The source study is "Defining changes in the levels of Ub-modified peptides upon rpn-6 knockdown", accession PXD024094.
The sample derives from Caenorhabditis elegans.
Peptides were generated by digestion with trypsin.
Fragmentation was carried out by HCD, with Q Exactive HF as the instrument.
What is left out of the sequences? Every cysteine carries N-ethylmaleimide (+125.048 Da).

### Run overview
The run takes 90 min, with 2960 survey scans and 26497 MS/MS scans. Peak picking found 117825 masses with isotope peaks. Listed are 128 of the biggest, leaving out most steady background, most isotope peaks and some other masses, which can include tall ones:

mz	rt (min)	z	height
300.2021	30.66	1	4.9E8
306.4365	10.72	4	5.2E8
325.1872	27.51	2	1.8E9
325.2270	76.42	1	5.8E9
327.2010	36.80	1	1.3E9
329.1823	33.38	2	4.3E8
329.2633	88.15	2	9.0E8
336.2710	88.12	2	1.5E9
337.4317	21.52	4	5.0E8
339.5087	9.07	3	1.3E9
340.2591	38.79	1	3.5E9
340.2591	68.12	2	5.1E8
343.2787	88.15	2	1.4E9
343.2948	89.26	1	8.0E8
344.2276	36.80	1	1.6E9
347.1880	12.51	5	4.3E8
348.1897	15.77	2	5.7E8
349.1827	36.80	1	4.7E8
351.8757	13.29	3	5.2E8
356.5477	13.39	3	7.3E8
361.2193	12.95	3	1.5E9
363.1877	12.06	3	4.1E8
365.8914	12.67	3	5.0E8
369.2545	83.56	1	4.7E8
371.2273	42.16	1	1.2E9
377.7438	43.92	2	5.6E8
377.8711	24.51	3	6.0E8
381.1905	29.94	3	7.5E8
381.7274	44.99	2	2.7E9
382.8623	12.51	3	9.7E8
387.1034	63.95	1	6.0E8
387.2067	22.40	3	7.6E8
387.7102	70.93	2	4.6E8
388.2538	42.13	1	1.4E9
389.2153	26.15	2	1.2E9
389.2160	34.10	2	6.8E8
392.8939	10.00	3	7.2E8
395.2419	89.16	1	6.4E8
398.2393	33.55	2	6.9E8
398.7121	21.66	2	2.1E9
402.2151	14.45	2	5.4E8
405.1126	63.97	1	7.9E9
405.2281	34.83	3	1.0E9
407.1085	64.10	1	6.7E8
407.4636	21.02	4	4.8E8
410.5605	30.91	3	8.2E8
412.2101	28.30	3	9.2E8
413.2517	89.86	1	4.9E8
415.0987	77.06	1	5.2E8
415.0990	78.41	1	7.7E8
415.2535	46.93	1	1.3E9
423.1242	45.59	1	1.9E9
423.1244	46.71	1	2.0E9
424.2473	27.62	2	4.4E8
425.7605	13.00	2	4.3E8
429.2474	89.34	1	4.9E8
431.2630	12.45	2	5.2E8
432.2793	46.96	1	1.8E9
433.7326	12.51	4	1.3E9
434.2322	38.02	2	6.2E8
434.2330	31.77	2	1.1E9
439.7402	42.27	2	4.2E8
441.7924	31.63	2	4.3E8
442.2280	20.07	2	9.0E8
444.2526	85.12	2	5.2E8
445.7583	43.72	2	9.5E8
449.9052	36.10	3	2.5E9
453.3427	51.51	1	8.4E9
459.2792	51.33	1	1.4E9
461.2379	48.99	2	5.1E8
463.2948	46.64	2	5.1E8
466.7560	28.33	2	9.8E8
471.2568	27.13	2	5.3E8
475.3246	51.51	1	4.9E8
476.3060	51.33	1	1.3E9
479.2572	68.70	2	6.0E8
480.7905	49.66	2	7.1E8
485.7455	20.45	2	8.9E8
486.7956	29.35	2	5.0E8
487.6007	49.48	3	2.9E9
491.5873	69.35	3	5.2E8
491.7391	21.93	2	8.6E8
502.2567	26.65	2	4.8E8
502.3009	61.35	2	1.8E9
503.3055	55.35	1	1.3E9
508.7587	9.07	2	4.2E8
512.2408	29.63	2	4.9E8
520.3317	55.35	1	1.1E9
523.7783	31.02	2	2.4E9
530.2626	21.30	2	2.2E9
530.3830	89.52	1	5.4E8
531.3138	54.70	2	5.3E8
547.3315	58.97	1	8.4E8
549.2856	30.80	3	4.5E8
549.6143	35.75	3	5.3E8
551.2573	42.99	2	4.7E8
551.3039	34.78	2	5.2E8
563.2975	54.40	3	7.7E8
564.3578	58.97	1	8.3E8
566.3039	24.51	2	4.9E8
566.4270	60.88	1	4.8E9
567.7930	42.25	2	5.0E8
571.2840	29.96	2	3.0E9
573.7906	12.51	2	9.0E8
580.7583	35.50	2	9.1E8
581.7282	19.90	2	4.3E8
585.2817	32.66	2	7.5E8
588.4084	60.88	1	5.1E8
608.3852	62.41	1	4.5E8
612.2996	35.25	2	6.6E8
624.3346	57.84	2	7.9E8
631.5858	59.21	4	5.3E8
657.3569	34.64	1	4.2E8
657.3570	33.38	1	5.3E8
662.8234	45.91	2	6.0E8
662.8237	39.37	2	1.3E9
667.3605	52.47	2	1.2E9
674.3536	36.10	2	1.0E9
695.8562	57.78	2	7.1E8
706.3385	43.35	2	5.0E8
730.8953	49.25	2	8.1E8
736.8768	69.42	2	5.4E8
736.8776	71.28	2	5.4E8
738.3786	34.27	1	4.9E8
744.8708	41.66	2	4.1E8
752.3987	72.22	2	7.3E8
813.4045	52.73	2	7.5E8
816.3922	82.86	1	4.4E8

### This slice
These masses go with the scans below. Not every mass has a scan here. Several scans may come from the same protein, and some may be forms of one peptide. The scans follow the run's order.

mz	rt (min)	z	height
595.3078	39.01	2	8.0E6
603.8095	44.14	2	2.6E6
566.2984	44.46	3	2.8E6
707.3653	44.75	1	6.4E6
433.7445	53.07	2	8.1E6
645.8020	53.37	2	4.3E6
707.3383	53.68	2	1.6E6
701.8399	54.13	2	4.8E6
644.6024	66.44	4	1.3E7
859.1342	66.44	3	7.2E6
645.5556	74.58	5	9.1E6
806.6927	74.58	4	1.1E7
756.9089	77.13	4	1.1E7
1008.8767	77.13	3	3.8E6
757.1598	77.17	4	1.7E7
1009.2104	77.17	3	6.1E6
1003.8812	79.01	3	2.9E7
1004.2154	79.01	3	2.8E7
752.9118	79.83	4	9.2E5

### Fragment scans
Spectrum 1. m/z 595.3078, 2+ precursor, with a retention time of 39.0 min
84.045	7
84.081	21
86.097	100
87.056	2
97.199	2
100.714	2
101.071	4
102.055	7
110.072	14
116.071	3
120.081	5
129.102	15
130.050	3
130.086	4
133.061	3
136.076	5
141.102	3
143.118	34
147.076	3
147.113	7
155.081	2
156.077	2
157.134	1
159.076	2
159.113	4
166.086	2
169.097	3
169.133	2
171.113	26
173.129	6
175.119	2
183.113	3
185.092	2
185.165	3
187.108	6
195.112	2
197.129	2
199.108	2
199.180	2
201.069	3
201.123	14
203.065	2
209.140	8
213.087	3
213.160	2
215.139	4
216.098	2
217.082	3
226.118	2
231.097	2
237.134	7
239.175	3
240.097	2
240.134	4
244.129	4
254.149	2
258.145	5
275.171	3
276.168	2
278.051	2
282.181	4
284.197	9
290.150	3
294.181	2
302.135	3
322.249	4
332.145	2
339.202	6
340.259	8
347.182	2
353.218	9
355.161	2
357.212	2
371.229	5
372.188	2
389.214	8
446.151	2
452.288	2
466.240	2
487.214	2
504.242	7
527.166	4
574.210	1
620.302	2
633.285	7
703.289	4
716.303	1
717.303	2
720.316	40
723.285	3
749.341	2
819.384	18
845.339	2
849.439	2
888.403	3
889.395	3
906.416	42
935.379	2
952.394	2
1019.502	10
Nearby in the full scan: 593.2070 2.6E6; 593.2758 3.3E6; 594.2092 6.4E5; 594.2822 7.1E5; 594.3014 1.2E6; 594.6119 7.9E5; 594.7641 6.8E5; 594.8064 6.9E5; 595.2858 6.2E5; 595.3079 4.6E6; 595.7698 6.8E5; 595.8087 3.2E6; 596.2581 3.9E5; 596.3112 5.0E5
Peptide call: GIISVSEDNQK
Posterior probability: 99%
Source protein: Lupus La protein (ssb-1, O01806)
Fragment matches: 86.10: L/I immonium; 906.42: y8+; 720.32: y6+; 143.12: a2+; 171.11: b2+; 84.08: K-NH3 immonium; 819.38: y7+; 129.10: y1-H2O+; 201.12: internal IS; 1019.50: y9+; 284.20: b3+; 353.22: b4-H2O+; 389.21: y3+; 102.06: E immonium; 147.11: y1+; 84.05: E-H2O immonium; 633.29: y5+; 504.24: y4+; 173.13: internal IS-CO; 187.11: internal SV; 258.15: y2-NH3+; 371.23: b4+; 130.09: y1-NH3+; 101.07: Q immonium; 159.11: internal SV-CO; 703.29: y6-NH3+; 169.10: internal SV-H2O; 889.40: y8-NH3+; 183.11: internal IS-H2O; 888.40: y8-H2O+; 217.08: internal SE; 275.17: y2+; 87.06: N immonium; 446.15: internal SEDN; 372.19: y3-NH3+; 487.21: y4-NH3+; 452.29: b5-H2O+

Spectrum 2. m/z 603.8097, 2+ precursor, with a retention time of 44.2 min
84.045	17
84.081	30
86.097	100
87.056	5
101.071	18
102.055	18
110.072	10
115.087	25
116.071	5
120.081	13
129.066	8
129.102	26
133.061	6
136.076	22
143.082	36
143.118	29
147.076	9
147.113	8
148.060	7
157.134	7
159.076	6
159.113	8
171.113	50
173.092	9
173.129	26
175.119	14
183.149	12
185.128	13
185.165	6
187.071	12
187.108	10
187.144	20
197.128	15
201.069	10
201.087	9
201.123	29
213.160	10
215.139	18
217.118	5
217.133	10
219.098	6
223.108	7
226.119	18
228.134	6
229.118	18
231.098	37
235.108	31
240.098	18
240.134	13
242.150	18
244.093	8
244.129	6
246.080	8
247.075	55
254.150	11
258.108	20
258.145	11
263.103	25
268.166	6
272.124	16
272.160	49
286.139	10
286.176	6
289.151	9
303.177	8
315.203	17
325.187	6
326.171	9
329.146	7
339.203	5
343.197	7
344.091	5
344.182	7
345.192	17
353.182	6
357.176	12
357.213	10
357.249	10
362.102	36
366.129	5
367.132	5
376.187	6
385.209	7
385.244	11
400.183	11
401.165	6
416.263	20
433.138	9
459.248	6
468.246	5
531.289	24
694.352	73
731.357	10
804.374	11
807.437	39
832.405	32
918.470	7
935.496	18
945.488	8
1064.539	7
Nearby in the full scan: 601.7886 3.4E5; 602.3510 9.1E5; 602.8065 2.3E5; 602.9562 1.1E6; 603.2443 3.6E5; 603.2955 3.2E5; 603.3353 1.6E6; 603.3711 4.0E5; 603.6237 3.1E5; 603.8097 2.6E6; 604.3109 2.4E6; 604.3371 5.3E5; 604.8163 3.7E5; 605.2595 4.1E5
Peptide call: AAEQIYDLQR
Posterior probability: 99%
Source protein: Spectrin alpha chain (spc-1, Q21408)
Fragment matches: 86.10: L/I immonium; 694.35: y5+; 807.44: y6+; 143.08: b2+; 115.09: a2+; 531.29: y4+; 136.08: Y immonium; 416.26: y3+; 102.06: E immonium; 101.07: Q immonium; 935.50: y7+; 84.05: E-H2O immonium; 272.12: b3+; 175.12: y1+; 357.18: internal DLQ; 400.18: b4+; 303.18: y2+; 1064.54: y8+; 918.47: y7-NH3+; 329.15: internal AEQ; 459.25: y7-H2O++; 244.13: a3+

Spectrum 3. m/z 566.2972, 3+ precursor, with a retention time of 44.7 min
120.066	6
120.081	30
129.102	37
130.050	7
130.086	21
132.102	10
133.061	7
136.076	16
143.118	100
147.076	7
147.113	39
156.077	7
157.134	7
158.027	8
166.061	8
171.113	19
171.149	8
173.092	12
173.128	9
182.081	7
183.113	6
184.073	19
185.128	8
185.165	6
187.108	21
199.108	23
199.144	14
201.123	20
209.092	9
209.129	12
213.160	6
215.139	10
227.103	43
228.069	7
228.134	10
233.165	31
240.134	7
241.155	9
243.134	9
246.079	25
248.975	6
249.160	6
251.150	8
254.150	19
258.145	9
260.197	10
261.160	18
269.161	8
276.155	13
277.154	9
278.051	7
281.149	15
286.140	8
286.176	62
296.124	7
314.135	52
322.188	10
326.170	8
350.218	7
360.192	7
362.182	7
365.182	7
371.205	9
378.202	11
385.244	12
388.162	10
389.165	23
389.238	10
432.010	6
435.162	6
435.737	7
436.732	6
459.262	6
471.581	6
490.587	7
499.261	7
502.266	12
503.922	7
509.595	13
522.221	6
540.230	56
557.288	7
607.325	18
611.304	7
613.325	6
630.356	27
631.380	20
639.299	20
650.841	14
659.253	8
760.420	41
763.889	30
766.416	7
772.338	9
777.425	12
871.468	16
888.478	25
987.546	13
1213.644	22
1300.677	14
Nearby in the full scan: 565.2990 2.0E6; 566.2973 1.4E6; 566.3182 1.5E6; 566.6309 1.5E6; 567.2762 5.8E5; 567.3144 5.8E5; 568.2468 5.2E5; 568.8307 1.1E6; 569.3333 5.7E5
Peptide call: GIPESPEVQEK(gg)LEK
Posterior probability: 99%
Source protein: Spectrin alpha chain (spc-1, Q21408)
Fragment matches: 143.12: a2+; 540.23: internal PESPE; 314.14: internal PES; 760.42: y5+; 147.11: y1+; 129.10: y1-H2O+; 763.89: y12++; 888.48: y6+; 1213.64: y9+; 130.09: y1-NH3+; 639.30: internal PESPEV; 631.38: y4+; 171.11: b2+; 607.33: y9++; 650.84: y10++; 1300.68: y10+; 987.55: y7+; 509.60: y12+++; 276.16: y2+; 389.24: y3+; 258.15: y2-H2O+; 326.17: internal PEV; 296.12: internal PES-H2O; 435.74: y6-H2O++

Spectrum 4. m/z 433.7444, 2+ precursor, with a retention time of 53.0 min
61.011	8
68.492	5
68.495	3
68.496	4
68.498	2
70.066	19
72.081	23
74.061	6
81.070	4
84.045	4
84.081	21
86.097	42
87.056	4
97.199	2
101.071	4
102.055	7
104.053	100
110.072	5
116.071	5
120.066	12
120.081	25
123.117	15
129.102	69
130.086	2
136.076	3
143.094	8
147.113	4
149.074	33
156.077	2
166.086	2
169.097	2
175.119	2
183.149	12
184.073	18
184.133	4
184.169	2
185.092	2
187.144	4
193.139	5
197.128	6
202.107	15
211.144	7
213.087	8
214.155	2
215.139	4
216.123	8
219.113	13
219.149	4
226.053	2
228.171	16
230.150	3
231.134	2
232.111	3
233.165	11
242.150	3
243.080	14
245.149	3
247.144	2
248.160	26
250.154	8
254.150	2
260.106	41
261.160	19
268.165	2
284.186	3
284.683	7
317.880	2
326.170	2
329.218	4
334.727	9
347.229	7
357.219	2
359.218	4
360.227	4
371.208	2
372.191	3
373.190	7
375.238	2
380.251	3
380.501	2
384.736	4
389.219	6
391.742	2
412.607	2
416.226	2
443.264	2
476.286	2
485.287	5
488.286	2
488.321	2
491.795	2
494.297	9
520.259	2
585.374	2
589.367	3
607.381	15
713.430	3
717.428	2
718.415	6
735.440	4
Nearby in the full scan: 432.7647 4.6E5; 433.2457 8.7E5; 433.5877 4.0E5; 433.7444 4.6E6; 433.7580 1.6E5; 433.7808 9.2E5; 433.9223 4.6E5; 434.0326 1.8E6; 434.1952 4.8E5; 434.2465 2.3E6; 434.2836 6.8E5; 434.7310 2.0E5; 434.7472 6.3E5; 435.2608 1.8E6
Peptide call: MQIFVKT
Posterior probability: 99%
Source protein: Polyubiquitin-A (ubq-1, P0CG71) (or a close relative)
Fragment matches: 104.05: M immonium; 86.10: L/I immonium; 260.11: b2+; 248.16: y2+; 120.08: F immonium; 72.08: V immonium; 84.08: K-NH3 immonium; 261.16: internal IF; 228.17: internal VK; 607.38: y5+; 243.08: b2-NH3+; 120.07: y1+; 233.17: internal IF-CO; 494.30: y4+; 373.19: b3+; 347.23: y3+; 102.06: y1-H2O+; 74.06: T immonium; 718.42: y6-NH3+; 389.22: internal QIF; 84.05: Q-NH3 immonium; 359.22: y6-H2O++; 735.44: y6+; 101.07: Q immonium; 219.15: internal FV-CO; 329.22: y3-H2O+; 360.23: internal IFV; 242.15: internal QI; 230.15: y2-H2O+; 589.37: y5-H2O+; 232.11: a2+; 231.13: y2-NH3+; 214.16: internal QI-CO; 247.14: internal FV; 375.24: internal FVK; 476.29: y4-H2O+; 520.26: b4+; 488.29: internal QIFV; 488.32: internal IFVK; 717.43: y6-H2O+

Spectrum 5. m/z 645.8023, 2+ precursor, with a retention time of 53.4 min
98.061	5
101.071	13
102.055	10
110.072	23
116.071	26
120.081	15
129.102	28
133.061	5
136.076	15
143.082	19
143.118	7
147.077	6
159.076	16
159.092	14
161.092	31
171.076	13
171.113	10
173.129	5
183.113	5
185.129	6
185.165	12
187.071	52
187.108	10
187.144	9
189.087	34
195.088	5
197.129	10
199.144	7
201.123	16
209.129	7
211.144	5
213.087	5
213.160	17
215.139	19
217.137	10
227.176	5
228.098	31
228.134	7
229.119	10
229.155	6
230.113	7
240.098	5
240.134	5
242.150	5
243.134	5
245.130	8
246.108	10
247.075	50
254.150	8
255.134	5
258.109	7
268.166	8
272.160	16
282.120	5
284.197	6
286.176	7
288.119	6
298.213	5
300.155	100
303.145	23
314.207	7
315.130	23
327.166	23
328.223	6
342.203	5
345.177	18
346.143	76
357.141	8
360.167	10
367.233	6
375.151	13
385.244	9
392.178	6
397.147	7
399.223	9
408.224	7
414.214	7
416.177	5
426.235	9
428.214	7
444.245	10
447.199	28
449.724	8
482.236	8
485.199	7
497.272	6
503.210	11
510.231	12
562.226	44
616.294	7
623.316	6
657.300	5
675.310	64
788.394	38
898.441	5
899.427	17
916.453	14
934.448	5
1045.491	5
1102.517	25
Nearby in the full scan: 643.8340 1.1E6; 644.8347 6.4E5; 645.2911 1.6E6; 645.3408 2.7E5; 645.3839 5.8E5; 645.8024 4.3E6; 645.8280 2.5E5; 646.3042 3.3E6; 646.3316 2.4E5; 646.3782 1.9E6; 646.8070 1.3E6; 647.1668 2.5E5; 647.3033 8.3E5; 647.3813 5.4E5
Peptide call: STGEQIIDSGHF
Posterior probability: 99%
Source protein: Spectrin alpha chain (spc-1, Q21408)
Fragment matches: 675.31: y6+; 562.23: y5+; 788.39: y7+; 189.09: b2+; 228.10: b3-H2O+; 161.09: a2+; 447.20: y4+; 1102.52: y10+; 110.07: H immonium; 303.15: y2+; 315.13: internal GEQ; 899.43: y8-NH3+; 120.08: F immonium; 916.45: y8+; 101.07: Q immonium; 171.08: b2-H2O+; 375.15: b4+; 503.21: b5+; 360.17: y3+; 102.06: E immonium; 246.11: b3+; 357.14: b4-H2O+; 449.72: y8-H2O++; 397.15: internal DSGH; 616.29: b6+; 428.21: internal GEQI; 485.20: b5-H2O+; 288.12: internal TGE; 898.44: y8-H2O+; 282.12: internal SGH; 416.18: internal TGEQ; 342.20: internal IID; 1045.49: y9+; 657.30: y6-H2O+

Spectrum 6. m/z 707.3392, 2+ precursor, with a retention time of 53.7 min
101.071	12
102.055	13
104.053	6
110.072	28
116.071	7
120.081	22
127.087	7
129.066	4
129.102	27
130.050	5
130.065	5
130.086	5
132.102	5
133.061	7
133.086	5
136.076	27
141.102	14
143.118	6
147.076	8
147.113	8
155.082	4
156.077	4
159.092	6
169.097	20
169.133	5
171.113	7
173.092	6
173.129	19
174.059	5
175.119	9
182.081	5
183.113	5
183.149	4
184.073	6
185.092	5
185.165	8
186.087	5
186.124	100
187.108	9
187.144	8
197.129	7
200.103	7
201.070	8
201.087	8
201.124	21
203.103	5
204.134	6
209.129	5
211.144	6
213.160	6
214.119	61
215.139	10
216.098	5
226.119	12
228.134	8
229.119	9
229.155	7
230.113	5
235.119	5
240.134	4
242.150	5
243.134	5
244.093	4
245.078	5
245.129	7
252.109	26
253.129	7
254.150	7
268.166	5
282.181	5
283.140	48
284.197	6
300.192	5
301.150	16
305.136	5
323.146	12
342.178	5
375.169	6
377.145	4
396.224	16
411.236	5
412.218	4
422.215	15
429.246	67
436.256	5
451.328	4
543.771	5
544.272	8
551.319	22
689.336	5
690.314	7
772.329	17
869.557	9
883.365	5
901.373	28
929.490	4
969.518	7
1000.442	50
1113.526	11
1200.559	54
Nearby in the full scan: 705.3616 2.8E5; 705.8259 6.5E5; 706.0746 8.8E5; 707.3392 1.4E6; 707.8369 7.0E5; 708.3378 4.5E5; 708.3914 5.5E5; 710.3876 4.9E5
Peptide call: NVSIVECDPQGK
Posterior probability: 99%
Source protein: Intermediate filament protein ifb-2 (ifb-2, Q19286)
Fragment matches: 186.12: a2+; 429.25: y4+; 214.12: b2+; 1200.56: y10+; 1000.44: y8+; 283.14: b3-H2O+; 901.37: y7+; 129.10: y1-H2O+; 201.12: internal SI; 173.13: internal SI-CO; 772.33: y6+; 301.15: b3+; 396.22: b4-H2O+; 102.06: E immonium; 226.12: internal PQ; 101.07: Q immonium; 1113.53: y9+; 229.12: internal VE; 187.11: y2-NH3+; 147.11: y1+; 544.27: y5+; 185.17: internal IV-CO; 204.13: y2+; 213.16: internal IV; 282.18: internal VSI-H2O; 411.24: y4-H2O+; 883.37: y7-H2O+; 130.09: y1-NH3+; 183.11: internal SI-H2O; 186.09: internal QG; 300.19: internal VSI; 412.22: y4-NH3+

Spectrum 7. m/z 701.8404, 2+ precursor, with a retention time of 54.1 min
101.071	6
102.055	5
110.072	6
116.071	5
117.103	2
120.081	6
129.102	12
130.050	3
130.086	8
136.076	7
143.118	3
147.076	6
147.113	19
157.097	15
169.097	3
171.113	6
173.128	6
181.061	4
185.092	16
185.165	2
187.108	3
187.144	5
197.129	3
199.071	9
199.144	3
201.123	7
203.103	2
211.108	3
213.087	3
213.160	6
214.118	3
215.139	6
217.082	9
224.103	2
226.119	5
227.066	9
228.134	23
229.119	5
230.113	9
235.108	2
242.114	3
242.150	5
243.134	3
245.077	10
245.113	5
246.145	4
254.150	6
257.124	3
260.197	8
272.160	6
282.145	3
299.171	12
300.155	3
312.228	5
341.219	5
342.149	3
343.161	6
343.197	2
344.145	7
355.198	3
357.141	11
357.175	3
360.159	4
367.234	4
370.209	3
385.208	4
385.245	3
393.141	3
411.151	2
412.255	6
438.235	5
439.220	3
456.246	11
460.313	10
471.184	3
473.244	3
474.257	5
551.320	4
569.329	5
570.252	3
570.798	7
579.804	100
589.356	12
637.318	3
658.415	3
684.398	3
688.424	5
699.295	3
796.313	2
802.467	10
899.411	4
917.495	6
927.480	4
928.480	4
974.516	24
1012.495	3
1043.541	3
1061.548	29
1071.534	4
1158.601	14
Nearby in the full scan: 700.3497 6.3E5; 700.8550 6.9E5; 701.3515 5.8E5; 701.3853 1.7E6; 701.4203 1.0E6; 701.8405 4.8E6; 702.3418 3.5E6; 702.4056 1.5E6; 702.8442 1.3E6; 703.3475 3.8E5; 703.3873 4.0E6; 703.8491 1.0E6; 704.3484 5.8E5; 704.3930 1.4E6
Peptide call: EDPSGDNVESLIK
Posterior probability: 99%
Source protein: Spectrin alpha chain (spc-1, Q21408)
Fragment matches: 579.80: y11++; 1061.55: y10+; 974.52: y9+; 147.11: y1+; 185.09: internal PS; 157.10: internal PS-CO; 1158.60: y11+; 589.36: y5+; 129.10: y1-H2O+; 357.14: internal DPSG; 460.31: y4+; 802.47: y7+; 245.08: b2+; 227.07: b2-H2O+; 217.08: a2+; 130.09: y1-NH3+; 260.20: y2+; 570.80: y11-H2O++; 201.12: internal SL; 173.13: internal SL-CO; 917.50: y8+; 343.16: internal NVE; 102.06: a1+; 688.42: y6+; 229.12: internal VE; 570.25: internal PSGDNV; 211.11: internal VE-H2O; 214.12: internal NV; 213.09: internal DP; 471.18: internal PSGDN; 1043.54: y10-H2O+; 242.11: internal PSG; 637.32: y12++; 796.31: b8-H2O+; 224.10: internal PSG-H2O; 411.15: b4-H2O+

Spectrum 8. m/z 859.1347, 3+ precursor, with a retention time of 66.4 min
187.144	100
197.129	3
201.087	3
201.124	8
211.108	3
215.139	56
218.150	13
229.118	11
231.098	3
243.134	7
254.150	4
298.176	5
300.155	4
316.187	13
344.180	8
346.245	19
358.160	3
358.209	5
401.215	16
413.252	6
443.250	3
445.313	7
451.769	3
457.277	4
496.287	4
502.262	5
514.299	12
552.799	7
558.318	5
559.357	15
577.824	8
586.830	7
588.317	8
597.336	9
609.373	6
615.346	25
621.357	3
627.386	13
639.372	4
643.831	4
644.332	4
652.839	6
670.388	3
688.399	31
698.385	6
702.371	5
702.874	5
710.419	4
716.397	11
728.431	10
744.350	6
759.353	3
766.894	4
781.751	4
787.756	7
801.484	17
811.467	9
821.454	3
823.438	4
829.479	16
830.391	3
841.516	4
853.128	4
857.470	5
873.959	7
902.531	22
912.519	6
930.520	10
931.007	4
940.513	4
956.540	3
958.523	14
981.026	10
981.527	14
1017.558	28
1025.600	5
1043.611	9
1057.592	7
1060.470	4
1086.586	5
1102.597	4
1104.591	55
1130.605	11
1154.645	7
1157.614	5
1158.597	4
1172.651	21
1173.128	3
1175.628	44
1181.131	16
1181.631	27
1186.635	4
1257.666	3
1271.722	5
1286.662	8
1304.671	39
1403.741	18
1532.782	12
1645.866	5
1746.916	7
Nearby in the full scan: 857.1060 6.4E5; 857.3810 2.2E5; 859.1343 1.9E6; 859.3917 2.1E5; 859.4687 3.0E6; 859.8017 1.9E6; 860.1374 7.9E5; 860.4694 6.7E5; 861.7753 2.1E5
Peptide call: TLTGK(gg)TITLEVEASDTIENVKAK
Posterior probability: 99%
Source protein: Polyubiquitin-A (ubq-1, P0CG71) (or a close relative)
Fragment matches: 187.14: a2+; 215.14: b2+; 1104.59: y10+; 1175.63: y11+; 1304.67: y12+; 688.40: y6+; 1017.56: y9+; 1181.63: y21++ isotope; 615.35: b5+; 902.53: y8+; 1172.65: b10+; 346.25: y3+; 1403.74: y13+; 801.48: y7+; 401.22: internal TGK(gg); 1181.13: y21++; 829.48: b7+; 559.36: y5+; 981.53: y18++ isotope; 316.19: b3+; 218.15: y2+; 1532.78: y14+; 514.30: internal LTGK(gg); 1130.61: y20++; 716.40: b6+; 229.12: internal EV; 930.52: b8+; 981.03: y18++; 811.47: b7-H2O+; 1043.61: b9+; 597.34: b5-H2O+; 201.12: y2-NH3+; 577.82: b10-H2O++; 588.32: y11++; 1286.66: y12-H2O+; 344.18: internal TLE; 787.76: y21+++; 1154.65: b10-H2O+; 873.96: y16++; 586.83: b10++; 243.13: internal LE; 1746.92: y16+; 445.31: y4+; 552.80: y10++; 652.84: y12++; 413.25: internal NVKA; 698.39: b6-H2O+; 912.52: b8-H2O+; 1271.72: b11+; 298.18: b3-H2O+; 702.87: y13++ isotope; 702.37: y13++; 1086.59: y10-H2O+; 502.26: internal TGK(gg)T; 1025.60: b9-H2O+; 1645.87: y15+; 1157.61: y11-H2O+; 853.13: p-H2O+++; 457.28: internal K(gg)TI; 300.16: internal VEA; 1158.60: y11-NH3+; 823.44: y15++; 766.89: y14++; 644.33: y12-H2O++ isotope; 643.83: y12-H2O++; 201.09: internal EA; 443.25: internal TLEV; 451.77: y8++; 670.39: y6-H2O+; 211.11: internal EV-H2O; 358.16: internal EVE; 197.13: b2-H2O+

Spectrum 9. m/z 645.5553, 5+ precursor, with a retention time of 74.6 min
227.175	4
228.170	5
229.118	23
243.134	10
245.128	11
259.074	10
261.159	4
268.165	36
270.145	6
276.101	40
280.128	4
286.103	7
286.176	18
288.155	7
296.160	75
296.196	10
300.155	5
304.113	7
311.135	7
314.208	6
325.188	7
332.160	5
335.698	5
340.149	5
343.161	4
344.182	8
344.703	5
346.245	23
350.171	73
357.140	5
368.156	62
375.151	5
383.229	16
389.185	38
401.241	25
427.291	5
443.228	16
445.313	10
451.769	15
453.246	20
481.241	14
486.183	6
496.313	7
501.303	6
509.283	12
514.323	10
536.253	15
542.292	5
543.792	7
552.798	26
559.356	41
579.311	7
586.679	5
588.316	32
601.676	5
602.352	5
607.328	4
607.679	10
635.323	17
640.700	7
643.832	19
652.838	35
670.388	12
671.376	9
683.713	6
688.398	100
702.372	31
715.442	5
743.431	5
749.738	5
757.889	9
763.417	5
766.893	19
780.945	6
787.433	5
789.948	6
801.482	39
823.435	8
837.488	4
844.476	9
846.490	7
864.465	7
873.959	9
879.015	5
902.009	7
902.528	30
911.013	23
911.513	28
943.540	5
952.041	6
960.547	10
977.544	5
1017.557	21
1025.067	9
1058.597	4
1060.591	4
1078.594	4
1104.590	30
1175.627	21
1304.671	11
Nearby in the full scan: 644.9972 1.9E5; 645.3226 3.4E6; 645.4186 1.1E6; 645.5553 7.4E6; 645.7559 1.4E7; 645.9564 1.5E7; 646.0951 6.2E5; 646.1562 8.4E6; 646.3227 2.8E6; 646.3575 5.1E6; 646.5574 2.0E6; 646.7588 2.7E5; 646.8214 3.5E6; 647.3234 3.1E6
Relative to scan 8, the neutral mass is about 648.36 Da heavier. The peaks in common include scan 8's y11+, y11++, y12+, y12++, y13++, y14++, y15++ and y16++. Shifted by that mass, divided by the ion's charge: that scan's b10++ to 911.01 (b16++ here).
Peptide call: M(ox)QIFVKTLTGKTITLEVEASDTIENVKAK
Posterior probability: 99%
Source protein: Polyubiquitin-A (ubq-1, P0CG71) (or a close relative)
Fragment matches: 688.40: y6+; 559.36: y5+; 276.10: b2+; 801.48: y7+; 389.19: b3+; 652.84: y12++; 588.32: y11++; 702.37: y13++; 1104.59: y10+; 902.53: y8+; 911.51: b16++ isotope; 552.80: y10++; 401.24: y7++; 229.12: internal EV; 911.01: b16++; 346.25: y3+; 1175.63: y11+; 1017.56: y9+; 643.83: y12-H2O++; 766.89: y14++; 635.32: b5+; 536.25: b4+; 451.77: y8++; 670.39: y6-H2O+; 509.28: y9++; 1304.67: y12+; 960.55: b17++; 445.31: y4+; 243.13: internal LE; 607.68: b16+++; 259.07: b2-NH3+; 757.89: y14-H2O++; 873.96: y16++; 671.38: y6-NH3+; 1025.07: b18++; 823.44: y15++; 344.18: internal TLE; 864.47: b7+; 640.70: b17+++; 286.10: internal SDT-H2O; 579.31: y11-H2O++; 543.79: y10-H2O++; 902.01: b16-H2O++; 325.19: b3-CH4SO+; 304.11: internal SDT; 846.49: b15++; 789.95: b14++; 683.71: b18+++; 780.95: b14-H2O++; 952.04: b17-NH3++; 977.54: b8+; 300.16: internal VEA; 763.42: b6+; 228.17: internal VK; 375.15: internal ASDT; 344.70: y6++; 749.74: y21+++; 335.70: y6-H2O++; 787.43: y22+++; 837.49: b15-H2O++; 1060.59: b19++; 1078.59: b9+; 343.16: internal ENV; 261.16: internal IF; 607.33: a5+

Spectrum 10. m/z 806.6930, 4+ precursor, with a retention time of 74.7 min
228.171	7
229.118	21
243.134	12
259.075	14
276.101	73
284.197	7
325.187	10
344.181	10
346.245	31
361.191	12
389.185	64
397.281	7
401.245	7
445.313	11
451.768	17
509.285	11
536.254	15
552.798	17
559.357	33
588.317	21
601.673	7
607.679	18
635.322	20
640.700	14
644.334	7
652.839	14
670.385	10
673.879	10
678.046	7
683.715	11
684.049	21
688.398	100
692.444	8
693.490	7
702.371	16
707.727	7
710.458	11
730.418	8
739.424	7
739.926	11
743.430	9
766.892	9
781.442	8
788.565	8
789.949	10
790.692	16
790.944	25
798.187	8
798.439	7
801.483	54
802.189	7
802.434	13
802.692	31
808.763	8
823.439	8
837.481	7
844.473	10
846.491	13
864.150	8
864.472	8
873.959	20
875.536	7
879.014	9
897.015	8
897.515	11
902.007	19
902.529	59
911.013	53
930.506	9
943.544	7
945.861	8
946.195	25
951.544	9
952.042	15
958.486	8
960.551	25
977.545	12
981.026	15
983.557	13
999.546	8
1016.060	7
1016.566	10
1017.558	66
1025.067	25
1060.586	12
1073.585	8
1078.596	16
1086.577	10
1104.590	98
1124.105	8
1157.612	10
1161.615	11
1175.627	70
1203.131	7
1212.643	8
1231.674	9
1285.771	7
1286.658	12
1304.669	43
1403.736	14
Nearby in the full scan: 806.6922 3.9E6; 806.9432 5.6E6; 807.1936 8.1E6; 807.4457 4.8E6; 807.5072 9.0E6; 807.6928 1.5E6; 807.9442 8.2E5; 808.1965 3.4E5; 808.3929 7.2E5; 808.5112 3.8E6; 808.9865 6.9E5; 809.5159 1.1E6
Same neutral mass as scan 9, at another charge and at about the same time. Recurring here: that scan's y11+, y11++, y12+, y12++, y13++, y14++, y15++ and y16++.
Peptide call: M(ox)QIFVKTLTGKTITLEVEASDTIENVKAK
Posterior probability: 99%
Source protein: Polyubiquitin-A (ubq-1, P0CG71) (or a close relative)
Fragment matches: 688.40: y6+; 1104.59: y10+; 276.10: b2+; 1175.63: y11+; 1017.56: y9+; 389.19: b3+; 902.53: y8+; 801.48: y7+; 911.01: b16++; 1304.67: y12+; 559.36: y5+; 346.25: y3+; 946.20: y26+++ isotope; 1025.07: b18++; 790.94: p-CH4SO++++ isotope; 960.55: b17++; 229.12: internal EV; 684.05: b18+++ isotope; 588.32: y11++; 635.32: b5+; 873.96: y16++; 902.01: b16-H2O++; 607.68: b16+++; 451.77: y8++; 552.80: y10++; 790.69: p-CH4SO++++; 1078.60: b9+; 702.37: y13++; 536.25: b4+; 981.03: y18++; 952.04: b17-NH3++; 1403.74: y13+; 652.84: y12++; 640.70: b17+++; 259.08: b2-NH3+; 846.49: b15++; 983.56: y27+++; 802.43: p-NH3++++; 1060.59: b19++; 243.13: internal LE; 1286.66: y12-H2O+; 977.55: b8+; 361.19: a3+; 739.93: b13++ isotope; 683.72: b18+++; 1161.62: b21++; 445.31: y4+; 509.29: y9++; 1016.57: b18-H2O++ isotope; 789.95: b14++; 670.39: y6-H2O+; 325.19: b3-CH4SO+; 344.18: internal TLE; 1086.58: y10-H2O+; 673.88: b12-H2O++; 1157.61: y11-H2O+; 766.89: y14++; 930.51: y17++; 951.54: b17-H2O++; 823.44: y15++; 1124.11: y21++; 864.47: b7+; 1073.59: y20++; 945.86: y26+++; 730.42: b13-H2O++; 781.44: b14-NH3++; 999.55: y9-H2O+; 802.19: p-H2O++++; 401.25: y7++; 228.17: internal VK; 739.42: b13++; 1203.13: b22-H2O++; 1016.06: b18-H2O++; 837.48: b15-H2O++

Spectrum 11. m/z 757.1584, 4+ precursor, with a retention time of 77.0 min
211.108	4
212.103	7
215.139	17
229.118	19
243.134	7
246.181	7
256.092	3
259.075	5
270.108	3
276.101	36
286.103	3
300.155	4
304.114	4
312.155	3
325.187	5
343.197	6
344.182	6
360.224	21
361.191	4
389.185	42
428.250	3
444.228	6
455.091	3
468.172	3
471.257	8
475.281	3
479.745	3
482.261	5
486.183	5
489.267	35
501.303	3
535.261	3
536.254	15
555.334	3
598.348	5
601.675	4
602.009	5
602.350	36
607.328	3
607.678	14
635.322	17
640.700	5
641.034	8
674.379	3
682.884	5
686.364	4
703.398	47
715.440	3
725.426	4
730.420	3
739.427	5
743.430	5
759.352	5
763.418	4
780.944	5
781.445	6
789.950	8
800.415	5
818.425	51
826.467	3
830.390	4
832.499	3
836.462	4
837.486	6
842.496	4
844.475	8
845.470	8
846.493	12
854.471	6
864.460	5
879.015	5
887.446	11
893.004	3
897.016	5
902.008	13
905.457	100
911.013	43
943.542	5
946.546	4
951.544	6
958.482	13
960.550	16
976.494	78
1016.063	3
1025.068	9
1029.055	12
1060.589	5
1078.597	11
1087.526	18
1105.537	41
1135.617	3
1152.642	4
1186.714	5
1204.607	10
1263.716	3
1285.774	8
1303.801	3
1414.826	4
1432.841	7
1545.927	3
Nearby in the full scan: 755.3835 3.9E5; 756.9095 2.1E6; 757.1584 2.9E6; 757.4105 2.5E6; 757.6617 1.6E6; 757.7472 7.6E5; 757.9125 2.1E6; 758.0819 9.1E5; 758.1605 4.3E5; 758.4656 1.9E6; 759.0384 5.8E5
Peptide call: M(ox)QIFVKTLTGKTITLEVEASDTIENVK via the M+1 peak
Posterior probability: 99%
Source protein: Polyubiquitin-A (ubq-1, P0CG71) (or a close relative)
Fragment matches: 905.46: y8+; 976.49: y9+; 818.43: y7+; 703.40: y6+; 911.01: b16++; 389.19: b3+; 1105.54: y10+; 602.35: y5+; 276.10: b2+; 489.27: y4+; 360.22: y3+; 229.12: internal EV; 1087.53: y10-H2O+; 635.32: b5+; 215.14: internal TL; 960.55: b17++; 536.25: b4+; 607.68: b16+++; 958.48: y9-H2O+; 902.01: b16-H2O++; 846.49: b15++; 887.45: y8-H2O+; 1078.60: b9+; 1204.61: y11+; 1025.07: b18++; 471.26: y4-H2O+; 641.03: b17+++ isotope; 789.95: b14++; 243.13: internal LE; 246.18: y2+; 212.10: b2-CH4SO+; 344.18: internal TLE; 343.20: y3-NH3+; 444.23: y8-H2O++; 951.54: b17-H2O++; 781.45: b14-H2O++ isotope; 837.49: b15-H2O++; 640.70: b17+++; 325.19: b3-CH4SO+; 864.46: b7+; 739.43: b13++; 780.94: b14-H2O++; 1060.59: b19++; 259.08: b2-NH3+; 682.88: b12++; 800.42: y7-H2O+; 361.19: a3+; 304.11: internal SDT; 300.16: internal VEA; 211.11: internal EV-H2O; 763.42: b6+; 607.33: a5+; 730.42: b13-H2O++; 479.75: y9-H2O++; 286.10: internal SDT-H2O; 1263.72: b11+; 1016.06: b18-H2O++; 1135.62: b10+

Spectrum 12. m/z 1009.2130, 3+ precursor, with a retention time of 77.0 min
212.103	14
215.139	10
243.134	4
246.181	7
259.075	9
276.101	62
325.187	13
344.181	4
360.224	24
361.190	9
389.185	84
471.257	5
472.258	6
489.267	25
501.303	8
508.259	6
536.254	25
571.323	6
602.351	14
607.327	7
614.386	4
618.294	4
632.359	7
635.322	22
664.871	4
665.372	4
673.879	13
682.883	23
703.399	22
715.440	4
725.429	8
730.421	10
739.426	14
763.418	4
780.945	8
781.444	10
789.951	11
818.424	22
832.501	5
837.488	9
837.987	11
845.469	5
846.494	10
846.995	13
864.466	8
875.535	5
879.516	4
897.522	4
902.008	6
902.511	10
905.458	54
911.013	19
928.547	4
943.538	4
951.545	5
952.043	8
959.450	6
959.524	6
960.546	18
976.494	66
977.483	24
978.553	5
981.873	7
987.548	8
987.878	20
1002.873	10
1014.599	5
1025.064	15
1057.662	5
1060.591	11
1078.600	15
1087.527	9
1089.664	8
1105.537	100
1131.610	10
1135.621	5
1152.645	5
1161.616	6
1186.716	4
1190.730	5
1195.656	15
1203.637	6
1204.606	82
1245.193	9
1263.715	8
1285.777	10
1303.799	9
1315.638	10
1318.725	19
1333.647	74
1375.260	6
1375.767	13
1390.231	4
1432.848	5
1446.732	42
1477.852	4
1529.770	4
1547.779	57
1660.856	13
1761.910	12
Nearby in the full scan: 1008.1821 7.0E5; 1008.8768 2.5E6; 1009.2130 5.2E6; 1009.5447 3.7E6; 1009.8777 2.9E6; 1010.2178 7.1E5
Peptide call: M(ox)QIFVKTLTGKTITLEVEASDTIENVK via the M+1 peak
Posterior probability: 99%
Source protein: Polyubiquitin-A (ubq-1, P0CG71) (or a close relative)
Fragment matches: 1105.54: y10+; 389.19: b3+; 1204.61: y11+; 1333.65: y12+; 976.49: y9+; 276.10: b2+; 1547.78: y14+; 905.46: y8+; 1446.73: y13+; 489.27: y4+; 536.25: b4+; 360.22: y3+; 682.88: b12++; 703.40: y6+; 635.32: b5+; 818.42: y7+; 987.88: p-CH4SO+++ isotope; 1318.73: y24++; 911.01: b16++; 960.55: b17++; 1078.60: b9+; 1195.66: y22++; 1025.06: b18++; 739.43: b13++; 602.35: y5+; 212.10: b2-CH4SO+; 325.19: b3-CH4SO+; 673.88: b12-H2O++; 847.00: b15++ isotope; 1375.77: y25++ isotope; 1660.86: y15+; 1761.91: y16+; 789.95: b14++; 837.99: b15-H2O++ isotope; 1060.59: b19++; 902.51: b16-H2O++ isotope; 215.14: internal TL; 1002.87: p-H2O+++; 781.44: b14-NH3++; 730.42: b13-H2O++; 846.49: b15++; 1315.64: y12-H2O+; 1131.61: y21++; 361.19: a3+; 1087.53: y10-H2O+; 837.49: b15-H2O++; 259.08: b2-NH3+; 1245.19: y23++; 1263.72: b11+; 987.55: p-CH4SO+++; 780.95: b14-H2O++; 864.47: b7+; 952.04: b17-NH3++; 607.33: a5+; 246.18: y2+; 632.36: b11++; 571.32: b5-CH4SO+; 472.26: b4-CH4SO+; 1375.26: y25++; 508.26: a4+; 1161.62: b21++; 902.01: b16-H2O++; 1203.64: b22-NH3++; 1014.60: b9-CH4SO+; 471.26: y4-H2O+; 951.55: b17-H2O++; 1135.62: b10+; 763.42: b6+; 618.29: b5-NH3+; 243.13: internal LE; 1529.77: y14-H2O+; 1390.23: b25++; 1477.85: b13+; 344.18: internal TLE

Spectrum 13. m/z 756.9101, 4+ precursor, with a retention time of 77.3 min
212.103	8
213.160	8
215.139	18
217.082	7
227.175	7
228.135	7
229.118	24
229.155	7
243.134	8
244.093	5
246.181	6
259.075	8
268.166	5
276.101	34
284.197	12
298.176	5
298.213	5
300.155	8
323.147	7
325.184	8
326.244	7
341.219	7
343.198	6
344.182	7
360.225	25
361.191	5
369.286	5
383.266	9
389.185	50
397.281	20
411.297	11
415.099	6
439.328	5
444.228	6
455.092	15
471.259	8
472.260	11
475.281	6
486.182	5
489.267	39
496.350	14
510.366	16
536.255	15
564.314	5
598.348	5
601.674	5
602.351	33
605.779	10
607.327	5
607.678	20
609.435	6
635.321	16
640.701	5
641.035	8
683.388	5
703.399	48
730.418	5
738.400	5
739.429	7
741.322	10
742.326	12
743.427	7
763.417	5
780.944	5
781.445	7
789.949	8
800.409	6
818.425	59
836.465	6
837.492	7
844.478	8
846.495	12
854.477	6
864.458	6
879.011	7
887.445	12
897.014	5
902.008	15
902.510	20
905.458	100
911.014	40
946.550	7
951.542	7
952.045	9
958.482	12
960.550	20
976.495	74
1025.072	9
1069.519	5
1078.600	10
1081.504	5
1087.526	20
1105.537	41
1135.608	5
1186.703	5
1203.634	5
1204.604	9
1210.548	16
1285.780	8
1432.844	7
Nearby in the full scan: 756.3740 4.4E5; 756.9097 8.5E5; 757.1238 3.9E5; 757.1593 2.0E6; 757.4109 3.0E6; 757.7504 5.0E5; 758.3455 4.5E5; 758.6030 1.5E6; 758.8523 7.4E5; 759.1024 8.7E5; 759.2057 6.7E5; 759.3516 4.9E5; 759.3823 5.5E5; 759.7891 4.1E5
Relative to scan 9, the neutral mass is about 199.13 Da lighter. The peaks in common include scan 9's b9+, b14++, b15++, b16++, b16+++, b17++, b17+++ and b18++. Shifted by that mass: that scan's y4+ to 246.18 (y2+ here), y5+ to 360.23 (y3+ here), y6+ to 489.27 (y4+ here), y7+ to 602.35 (y5+ here), y8+ to 703.40 (y6+ here).
Peptide call: M(ox)QIFVKTLTGKTITLEVEASDTIENVK
Posterior probability: 99%
Source protein: Polyubiquitin-A (ubq-1, P0CG71) (or a close relative)
Fragment matches: 905.46: y8+; 976.50: y9+; 818.43: y7+; 389.19: b3+; 703.40: y6+; 1105.54: y10+; 911.01: b16++; 489.27: y4+; 276.10: b2+; 602.35: y5+; 360.23: y3+; 229.12: internal EV; 1087.53: y10-H2O+; 902.51: b16-H2O++ isotope; 960.55: b17++; 607.68: b16+++; 215.14: internal TL; 635.32: b5+; 902.01: b16-H2O++; 536.26: b4+; 958.48: y9-H2O+; 846.50: b15++; 887.45: y8-H2O+; 1078.60: b9+; 1204.60: y11+; 952.05: b17-H2O++ isotope; 1025.07: b18++; 641.04: b17+++ isotope; 243.13: internal LE; 300.16: internal VEA; 212.10: b2-CH4SO+; 259.08: b2-NH3+; 471.26: y4-H2O+; 789.95: b14++; 325.18: b3-CH4SO+; 344.18: internal TLE; 781.45: b14-H2O++ isotope; 837.49: b15-H2O++; 217.08: internal DT; 229.16: y2-NH3+; 951.54: b17-H2O++; 739.43: b13++; 343.20: y3-NH3+; 444.23: y8-H2O++; 836.47: a7+; 800.41: y7-H2O+; 246.18: y2+; 864.46: b7+; 1135.61: b10+; 763.42: b6+; 730.42: b13-H2O++; 1203.63: b22-NH3++; 780.94: b14-H2O++; 244.09: internal EN; 640.70: b17+++; 361.19: a3+; 607.33: a5+

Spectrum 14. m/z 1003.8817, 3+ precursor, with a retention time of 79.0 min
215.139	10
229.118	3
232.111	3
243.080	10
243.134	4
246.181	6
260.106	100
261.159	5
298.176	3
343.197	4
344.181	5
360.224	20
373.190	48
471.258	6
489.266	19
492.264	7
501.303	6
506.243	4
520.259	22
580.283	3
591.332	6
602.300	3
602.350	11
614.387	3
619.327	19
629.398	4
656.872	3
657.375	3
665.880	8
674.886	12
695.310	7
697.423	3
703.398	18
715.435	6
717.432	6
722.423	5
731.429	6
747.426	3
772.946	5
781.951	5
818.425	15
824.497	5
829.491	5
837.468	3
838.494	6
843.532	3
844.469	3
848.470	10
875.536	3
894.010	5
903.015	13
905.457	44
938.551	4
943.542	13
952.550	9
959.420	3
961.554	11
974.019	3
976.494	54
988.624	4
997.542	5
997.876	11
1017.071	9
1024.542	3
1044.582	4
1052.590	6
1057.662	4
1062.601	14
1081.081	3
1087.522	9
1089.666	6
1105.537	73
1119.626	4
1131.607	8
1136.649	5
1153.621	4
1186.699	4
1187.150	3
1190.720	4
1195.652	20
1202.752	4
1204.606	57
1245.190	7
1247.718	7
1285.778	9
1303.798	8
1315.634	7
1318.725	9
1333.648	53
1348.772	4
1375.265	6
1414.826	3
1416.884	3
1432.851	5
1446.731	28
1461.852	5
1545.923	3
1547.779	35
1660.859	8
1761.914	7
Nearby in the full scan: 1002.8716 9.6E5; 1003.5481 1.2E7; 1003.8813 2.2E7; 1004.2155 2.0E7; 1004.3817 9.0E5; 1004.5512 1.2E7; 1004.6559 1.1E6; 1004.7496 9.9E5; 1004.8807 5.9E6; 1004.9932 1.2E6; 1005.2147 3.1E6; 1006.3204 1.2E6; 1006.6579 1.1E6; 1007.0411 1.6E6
Peptide call: MQIFVKTLTGKTITLEVEASDTIENVK via the M+1 peak
Posterior probability: 99%
Source protein: Polyubiquitin-A (ubq-1, P0CG71) (or a close relative)
Fragment matches: 260.11: b2+; 1105.54: y10+; 1204.61: y11+; 976.49: y9+; 1333.65: y12+; 373.19: b3+; 905.46: y8+; 1547.78: y14+; 1446.73: y13+; 520.26: b4+; 1195.65: y22++; 360.22: y3+; 489.27: y4+; 619.33: b5+; 703.40: y6+; 818.43: y7+; 1062.60: b9+; 903.02: b16++; 943.54: b8-H2O+; 674.89: b12++; 961.55: b8+; 997.88: p-NH3+++; 602.35: y5+; 848.47: b7+; 215.14: internal TL; 243.08: b2-NH3+; 1318.73: y24++; 952.55: b17++; 1017.07: b18++; 1087.52: y10-H2O+; 665.88: b12-H2O++; 1131.61: y21++; 1660.86: y15+; 1761.91: y16+; 492.26: a4+; 1315.63: y12-H2O+; 1245.19: y23++; 1247.72: b11+; 1375.27: y25++; 731.43: b13++; 838.49: b15++; 471.26: y4-H2O+; 591.33: a5+; 1052.59: b19++; 246.18: y2+; 772.95: b14-H2O++; 344.18: internal TLE; 261.16: internal IF; 997.54: p-H2O+++; 781.95: b14++; 1461.85: b13+; 894.01: b16-H2O++; 722.42: b13-H2O++; 829.49: b15-H2O++; 243.13: internal LE; 1153.62: b21++; 1348.77: b12+; 343.20: y3-NH3+; 1119.63: b10+; 1044.58: b9-H2O+; 1024.54: y19++; 1081.08: y20++; 1187.15: y22-NH3++; 232.11: a2+; 747.43: b6+; 974.02: y18++; 229.12: internal EV; 602.30: b5-NH3+

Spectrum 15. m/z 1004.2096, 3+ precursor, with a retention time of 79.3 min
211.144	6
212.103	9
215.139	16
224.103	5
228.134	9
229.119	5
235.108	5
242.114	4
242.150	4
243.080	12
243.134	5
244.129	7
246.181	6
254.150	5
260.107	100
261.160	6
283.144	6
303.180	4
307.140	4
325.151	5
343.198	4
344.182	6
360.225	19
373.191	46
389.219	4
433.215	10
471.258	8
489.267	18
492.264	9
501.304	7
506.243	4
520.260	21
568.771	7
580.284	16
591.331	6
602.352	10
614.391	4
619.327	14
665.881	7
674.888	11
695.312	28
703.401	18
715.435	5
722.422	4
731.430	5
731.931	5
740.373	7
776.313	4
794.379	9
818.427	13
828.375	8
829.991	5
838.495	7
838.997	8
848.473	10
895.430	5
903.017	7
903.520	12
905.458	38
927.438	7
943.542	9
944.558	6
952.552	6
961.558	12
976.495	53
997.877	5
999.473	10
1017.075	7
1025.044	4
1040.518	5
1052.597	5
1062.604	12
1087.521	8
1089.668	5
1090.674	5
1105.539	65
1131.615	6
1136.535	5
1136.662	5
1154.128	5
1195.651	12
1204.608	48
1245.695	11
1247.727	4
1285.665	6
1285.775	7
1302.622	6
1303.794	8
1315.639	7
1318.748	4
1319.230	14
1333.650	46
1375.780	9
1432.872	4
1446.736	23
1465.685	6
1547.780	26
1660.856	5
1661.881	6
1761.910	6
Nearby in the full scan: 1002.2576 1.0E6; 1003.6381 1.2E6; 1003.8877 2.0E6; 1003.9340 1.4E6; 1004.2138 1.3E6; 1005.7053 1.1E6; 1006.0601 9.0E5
Peptide call: MQIFVKTLTGKTITLEVEASDTIENVK via the M+2 peak
Posterior probability: 90%
Source protein: Polyubiquitin-A (ubq-1, P0CG71) (or a close relative)
Fragment matches: 260.11: b2+; 1105.54: y10+; 976.50: y9+; 1204.61: y11+; 373.19: b3+; 1333.65: y12+; 905.46: y8+; 1547.78: y14+; 1446.74: y13+; 520.26: b4+; 360.23: y3+; 489.27: y4+; 703.40: y6+; 215.14: internal TL; 619.33: b5+; 818.43: y7+; 1195.65: y22++; 1062.60: b9+; 243.08: b2-NH3+; 903.52: b16++ isotope; 961.56: b8+; 674.89: b12++; 602.35: y5+; 848.47: b7+; 943.54: b8-H2O+; 492.26: a4+; 839.00: b15++ isotope; 471.26: y4-H2O+; 1087.52: y10-H2O+; 903.02: b16++; 665.88: b12-H2O++; 1315.64: y12-H2O+; 838.50: b15++; 1017.08: b18++; 1761.91: y16+; 261.16: internal IF; 591.33: a5+; 344.18: internal TLE; 1131.62: y21++; 952.55: b17++; 246.18: y2+; 229.12: internal EV; 1660.86: y15+; 243.13: internal LE; 997.88: p-NH3+++; 731.93: b13++ isotope; 731.43: b13++; 1052.60: b19++; 722.42: b13-H2O++; 242.15: internal QI; 1247.73: b11+; 343.20: y3-NH3+; 389.22: internal QIF

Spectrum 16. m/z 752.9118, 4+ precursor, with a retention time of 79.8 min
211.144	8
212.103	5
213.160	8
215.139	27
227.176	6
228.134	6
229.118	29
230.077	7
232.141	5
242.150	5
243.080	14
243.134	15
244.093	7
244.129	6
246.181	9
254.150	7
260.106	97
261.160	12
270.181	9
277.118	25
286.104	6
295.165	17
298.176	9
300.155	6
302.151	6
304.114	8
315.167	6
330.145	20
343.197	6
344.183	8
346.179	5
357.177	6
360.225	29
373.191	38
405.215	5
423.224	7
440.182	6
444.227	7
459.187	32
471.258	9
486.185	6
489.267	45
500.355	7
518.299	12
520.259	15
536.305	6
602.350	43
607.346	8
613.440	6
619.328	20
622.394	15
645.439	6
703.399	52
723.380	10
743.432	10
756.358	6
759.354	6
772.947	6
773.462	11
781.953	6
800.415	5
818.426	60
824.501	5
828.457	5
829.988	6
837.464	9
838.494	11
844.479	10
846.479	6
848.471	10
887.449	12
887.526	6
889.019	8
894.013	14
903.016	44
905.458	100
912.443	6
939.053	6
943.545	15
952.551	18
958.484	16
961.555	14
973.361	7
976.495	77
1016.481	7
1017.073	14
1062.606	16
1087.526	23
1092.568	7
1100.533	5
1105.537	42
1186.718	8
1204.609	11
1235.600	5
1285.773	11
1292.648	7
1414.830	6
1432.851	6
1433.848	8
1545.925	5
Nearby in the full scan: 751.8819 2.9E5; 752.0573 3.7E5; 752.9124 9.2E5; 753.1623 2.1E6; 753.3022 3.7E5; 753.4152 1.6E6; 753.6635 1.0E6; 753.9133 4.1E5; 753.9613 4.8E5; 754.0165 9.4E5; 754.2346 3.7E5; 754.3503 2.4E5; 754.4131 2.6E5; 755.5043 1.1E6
Compared with scan 13, the neutral mass is about 15.99 Da lighter. Recurring here: that scan's y4+, y5+, y6+, y7+, y8+, y9+, y10+ and y11+. Moved by the same mass: scan 13's b2+ to 260.11, b3+ to 373.19, b4+ to 520.26, b5+ to 619.33, b7+ to 848.47.
Peptide call: MQIFVKTLTGKTITLEVEASDTIENVK
Posterior probability: 99%
Source protein: Polyubiquitin-A (ubq-1, P0CG71) (or a close relative)
Fragment matches: 905.46: y8+; 260.11: b2+; 976.50: y9+; 818.43: y7+; 703.40: y6+; 489.27: y4+; 903.02: b16++; 602.35: y5+; 1105.54: y10+; 373.19: b3+; 360.23: y3+; 229.12: internal EV; 215.14: internal TL; 1087.53: y10-H2O+; 619.33: b5+; 952.55: b17++; 958.48: y9-H2O+; 1062.61: b9+; 943.55: b8-H2O+; 243.13: internal LE; 520.26: b4+; 894.01: b16-H2O++; 1017.07: b18++; 243.08: b2-NH3+; 961.56: b8+; 887.45: y8-H2O+; 261.16: internal IF; 1204.61: y11+; 838.49: b15++; 848.47: b7+; 471.26: y4-H2O+; 246.18: y2+; 304.11: internal SDT; 344.18: internal TLE; 244.09: internal EN; 444.23: y8-H2O++; 781.95: b14++; 286.10: internal SDT-H2O; 343.20: y3-NH3+; 300.16: internal VEA; 357.18: internal IEN; 829.99: b15-NH3++; 772.95: b14-H2O++; 242.15: internal QI; 800.42: y7-H2O+

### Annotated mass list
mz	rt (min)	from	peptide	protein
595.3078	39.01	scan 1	GIISVSEDNQK	ssb-1
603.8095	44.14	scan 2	AAEQIYDLQR	spc-1
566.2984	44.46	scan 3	GIPESPEVQEK(gg)LEK	spc-1
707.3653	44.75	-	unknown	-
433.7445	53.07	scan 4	MQIFVKT	ubq-1 (or a close relative)
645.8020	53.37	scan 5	STGEQIIDSGHF	spc-1
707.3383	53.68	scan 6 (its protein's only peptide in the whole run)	NVSIVECDPQGK	ifb-2 (rests on one peptide)
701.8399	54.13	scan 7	EDPSGDNVESLIK	spc-1
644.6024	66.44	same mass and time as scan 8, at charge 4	TLTGK(gg)TITLEVEASDTIENVKAK	ubq-1 (or a close relative)
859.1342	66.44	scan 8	TLTGK(gg)TITLEVEASDTIENVKAK	ubq-1 (or a close relative)
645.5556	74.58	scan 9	M(ox)QIFVKTLTGKTITLEVEASDTIENVKAK	ubq-1 (or a close relative)
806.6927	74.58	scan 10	M(ox)QIFVKTLTGKTITLEVEASDTIENVKAK	ubq-1 (or a close relative)
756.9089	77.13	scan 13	M(ox)QIFVKTLTGKTITLEVEASDTIENVK	ubq-1 (or a close relative)
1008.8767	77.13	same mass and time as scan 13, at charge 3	M(ox)QIFVKTLTGKTITLEVEASDTIENVK	ubq-1 (or a close relative)
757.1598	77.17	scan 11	M(ox)QIFVKTLTGKTITLEVEASDTIENVK via the M+1 peak	ubq-1 (or a close relative)
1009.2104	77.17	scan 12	M(ox)QIFVKTLTGKTITLEVEASDTIENVK via the M+1 peak	ubq-1 (or a close relative)
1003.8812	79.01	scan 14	MQIFVKTLTGKTITLEVEASDTIENVK via the M+1 peak	ubq-1 (or a close relative)
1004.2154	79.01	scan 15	MQIFVKTLTGKTITLEVEASDTIENVK via the M+2 peak	ubq-1 (or a close relative)
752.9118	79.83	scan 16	MQIFVKTLTGKTITLEVEASDTIENVK	ubq-1 (or a close relative)

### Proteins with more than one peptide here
- Scans 2, 3, 5 and 7: 4 peptides of Spectrin alpha chain (spc-1, Q21408). These scans cover residues 448-461, 650-661, 1270-1279 and 1435-1447 of its 2432 residues.
- Scans 4, 8, 9, 10, 11, 12, 13, 14, 15 and 16: 4 peptides of Polyubiquitin-A (ubq-1, P0CG71). These scans cover residues 1-29 of its 838 residues. Each could also come from a close relative.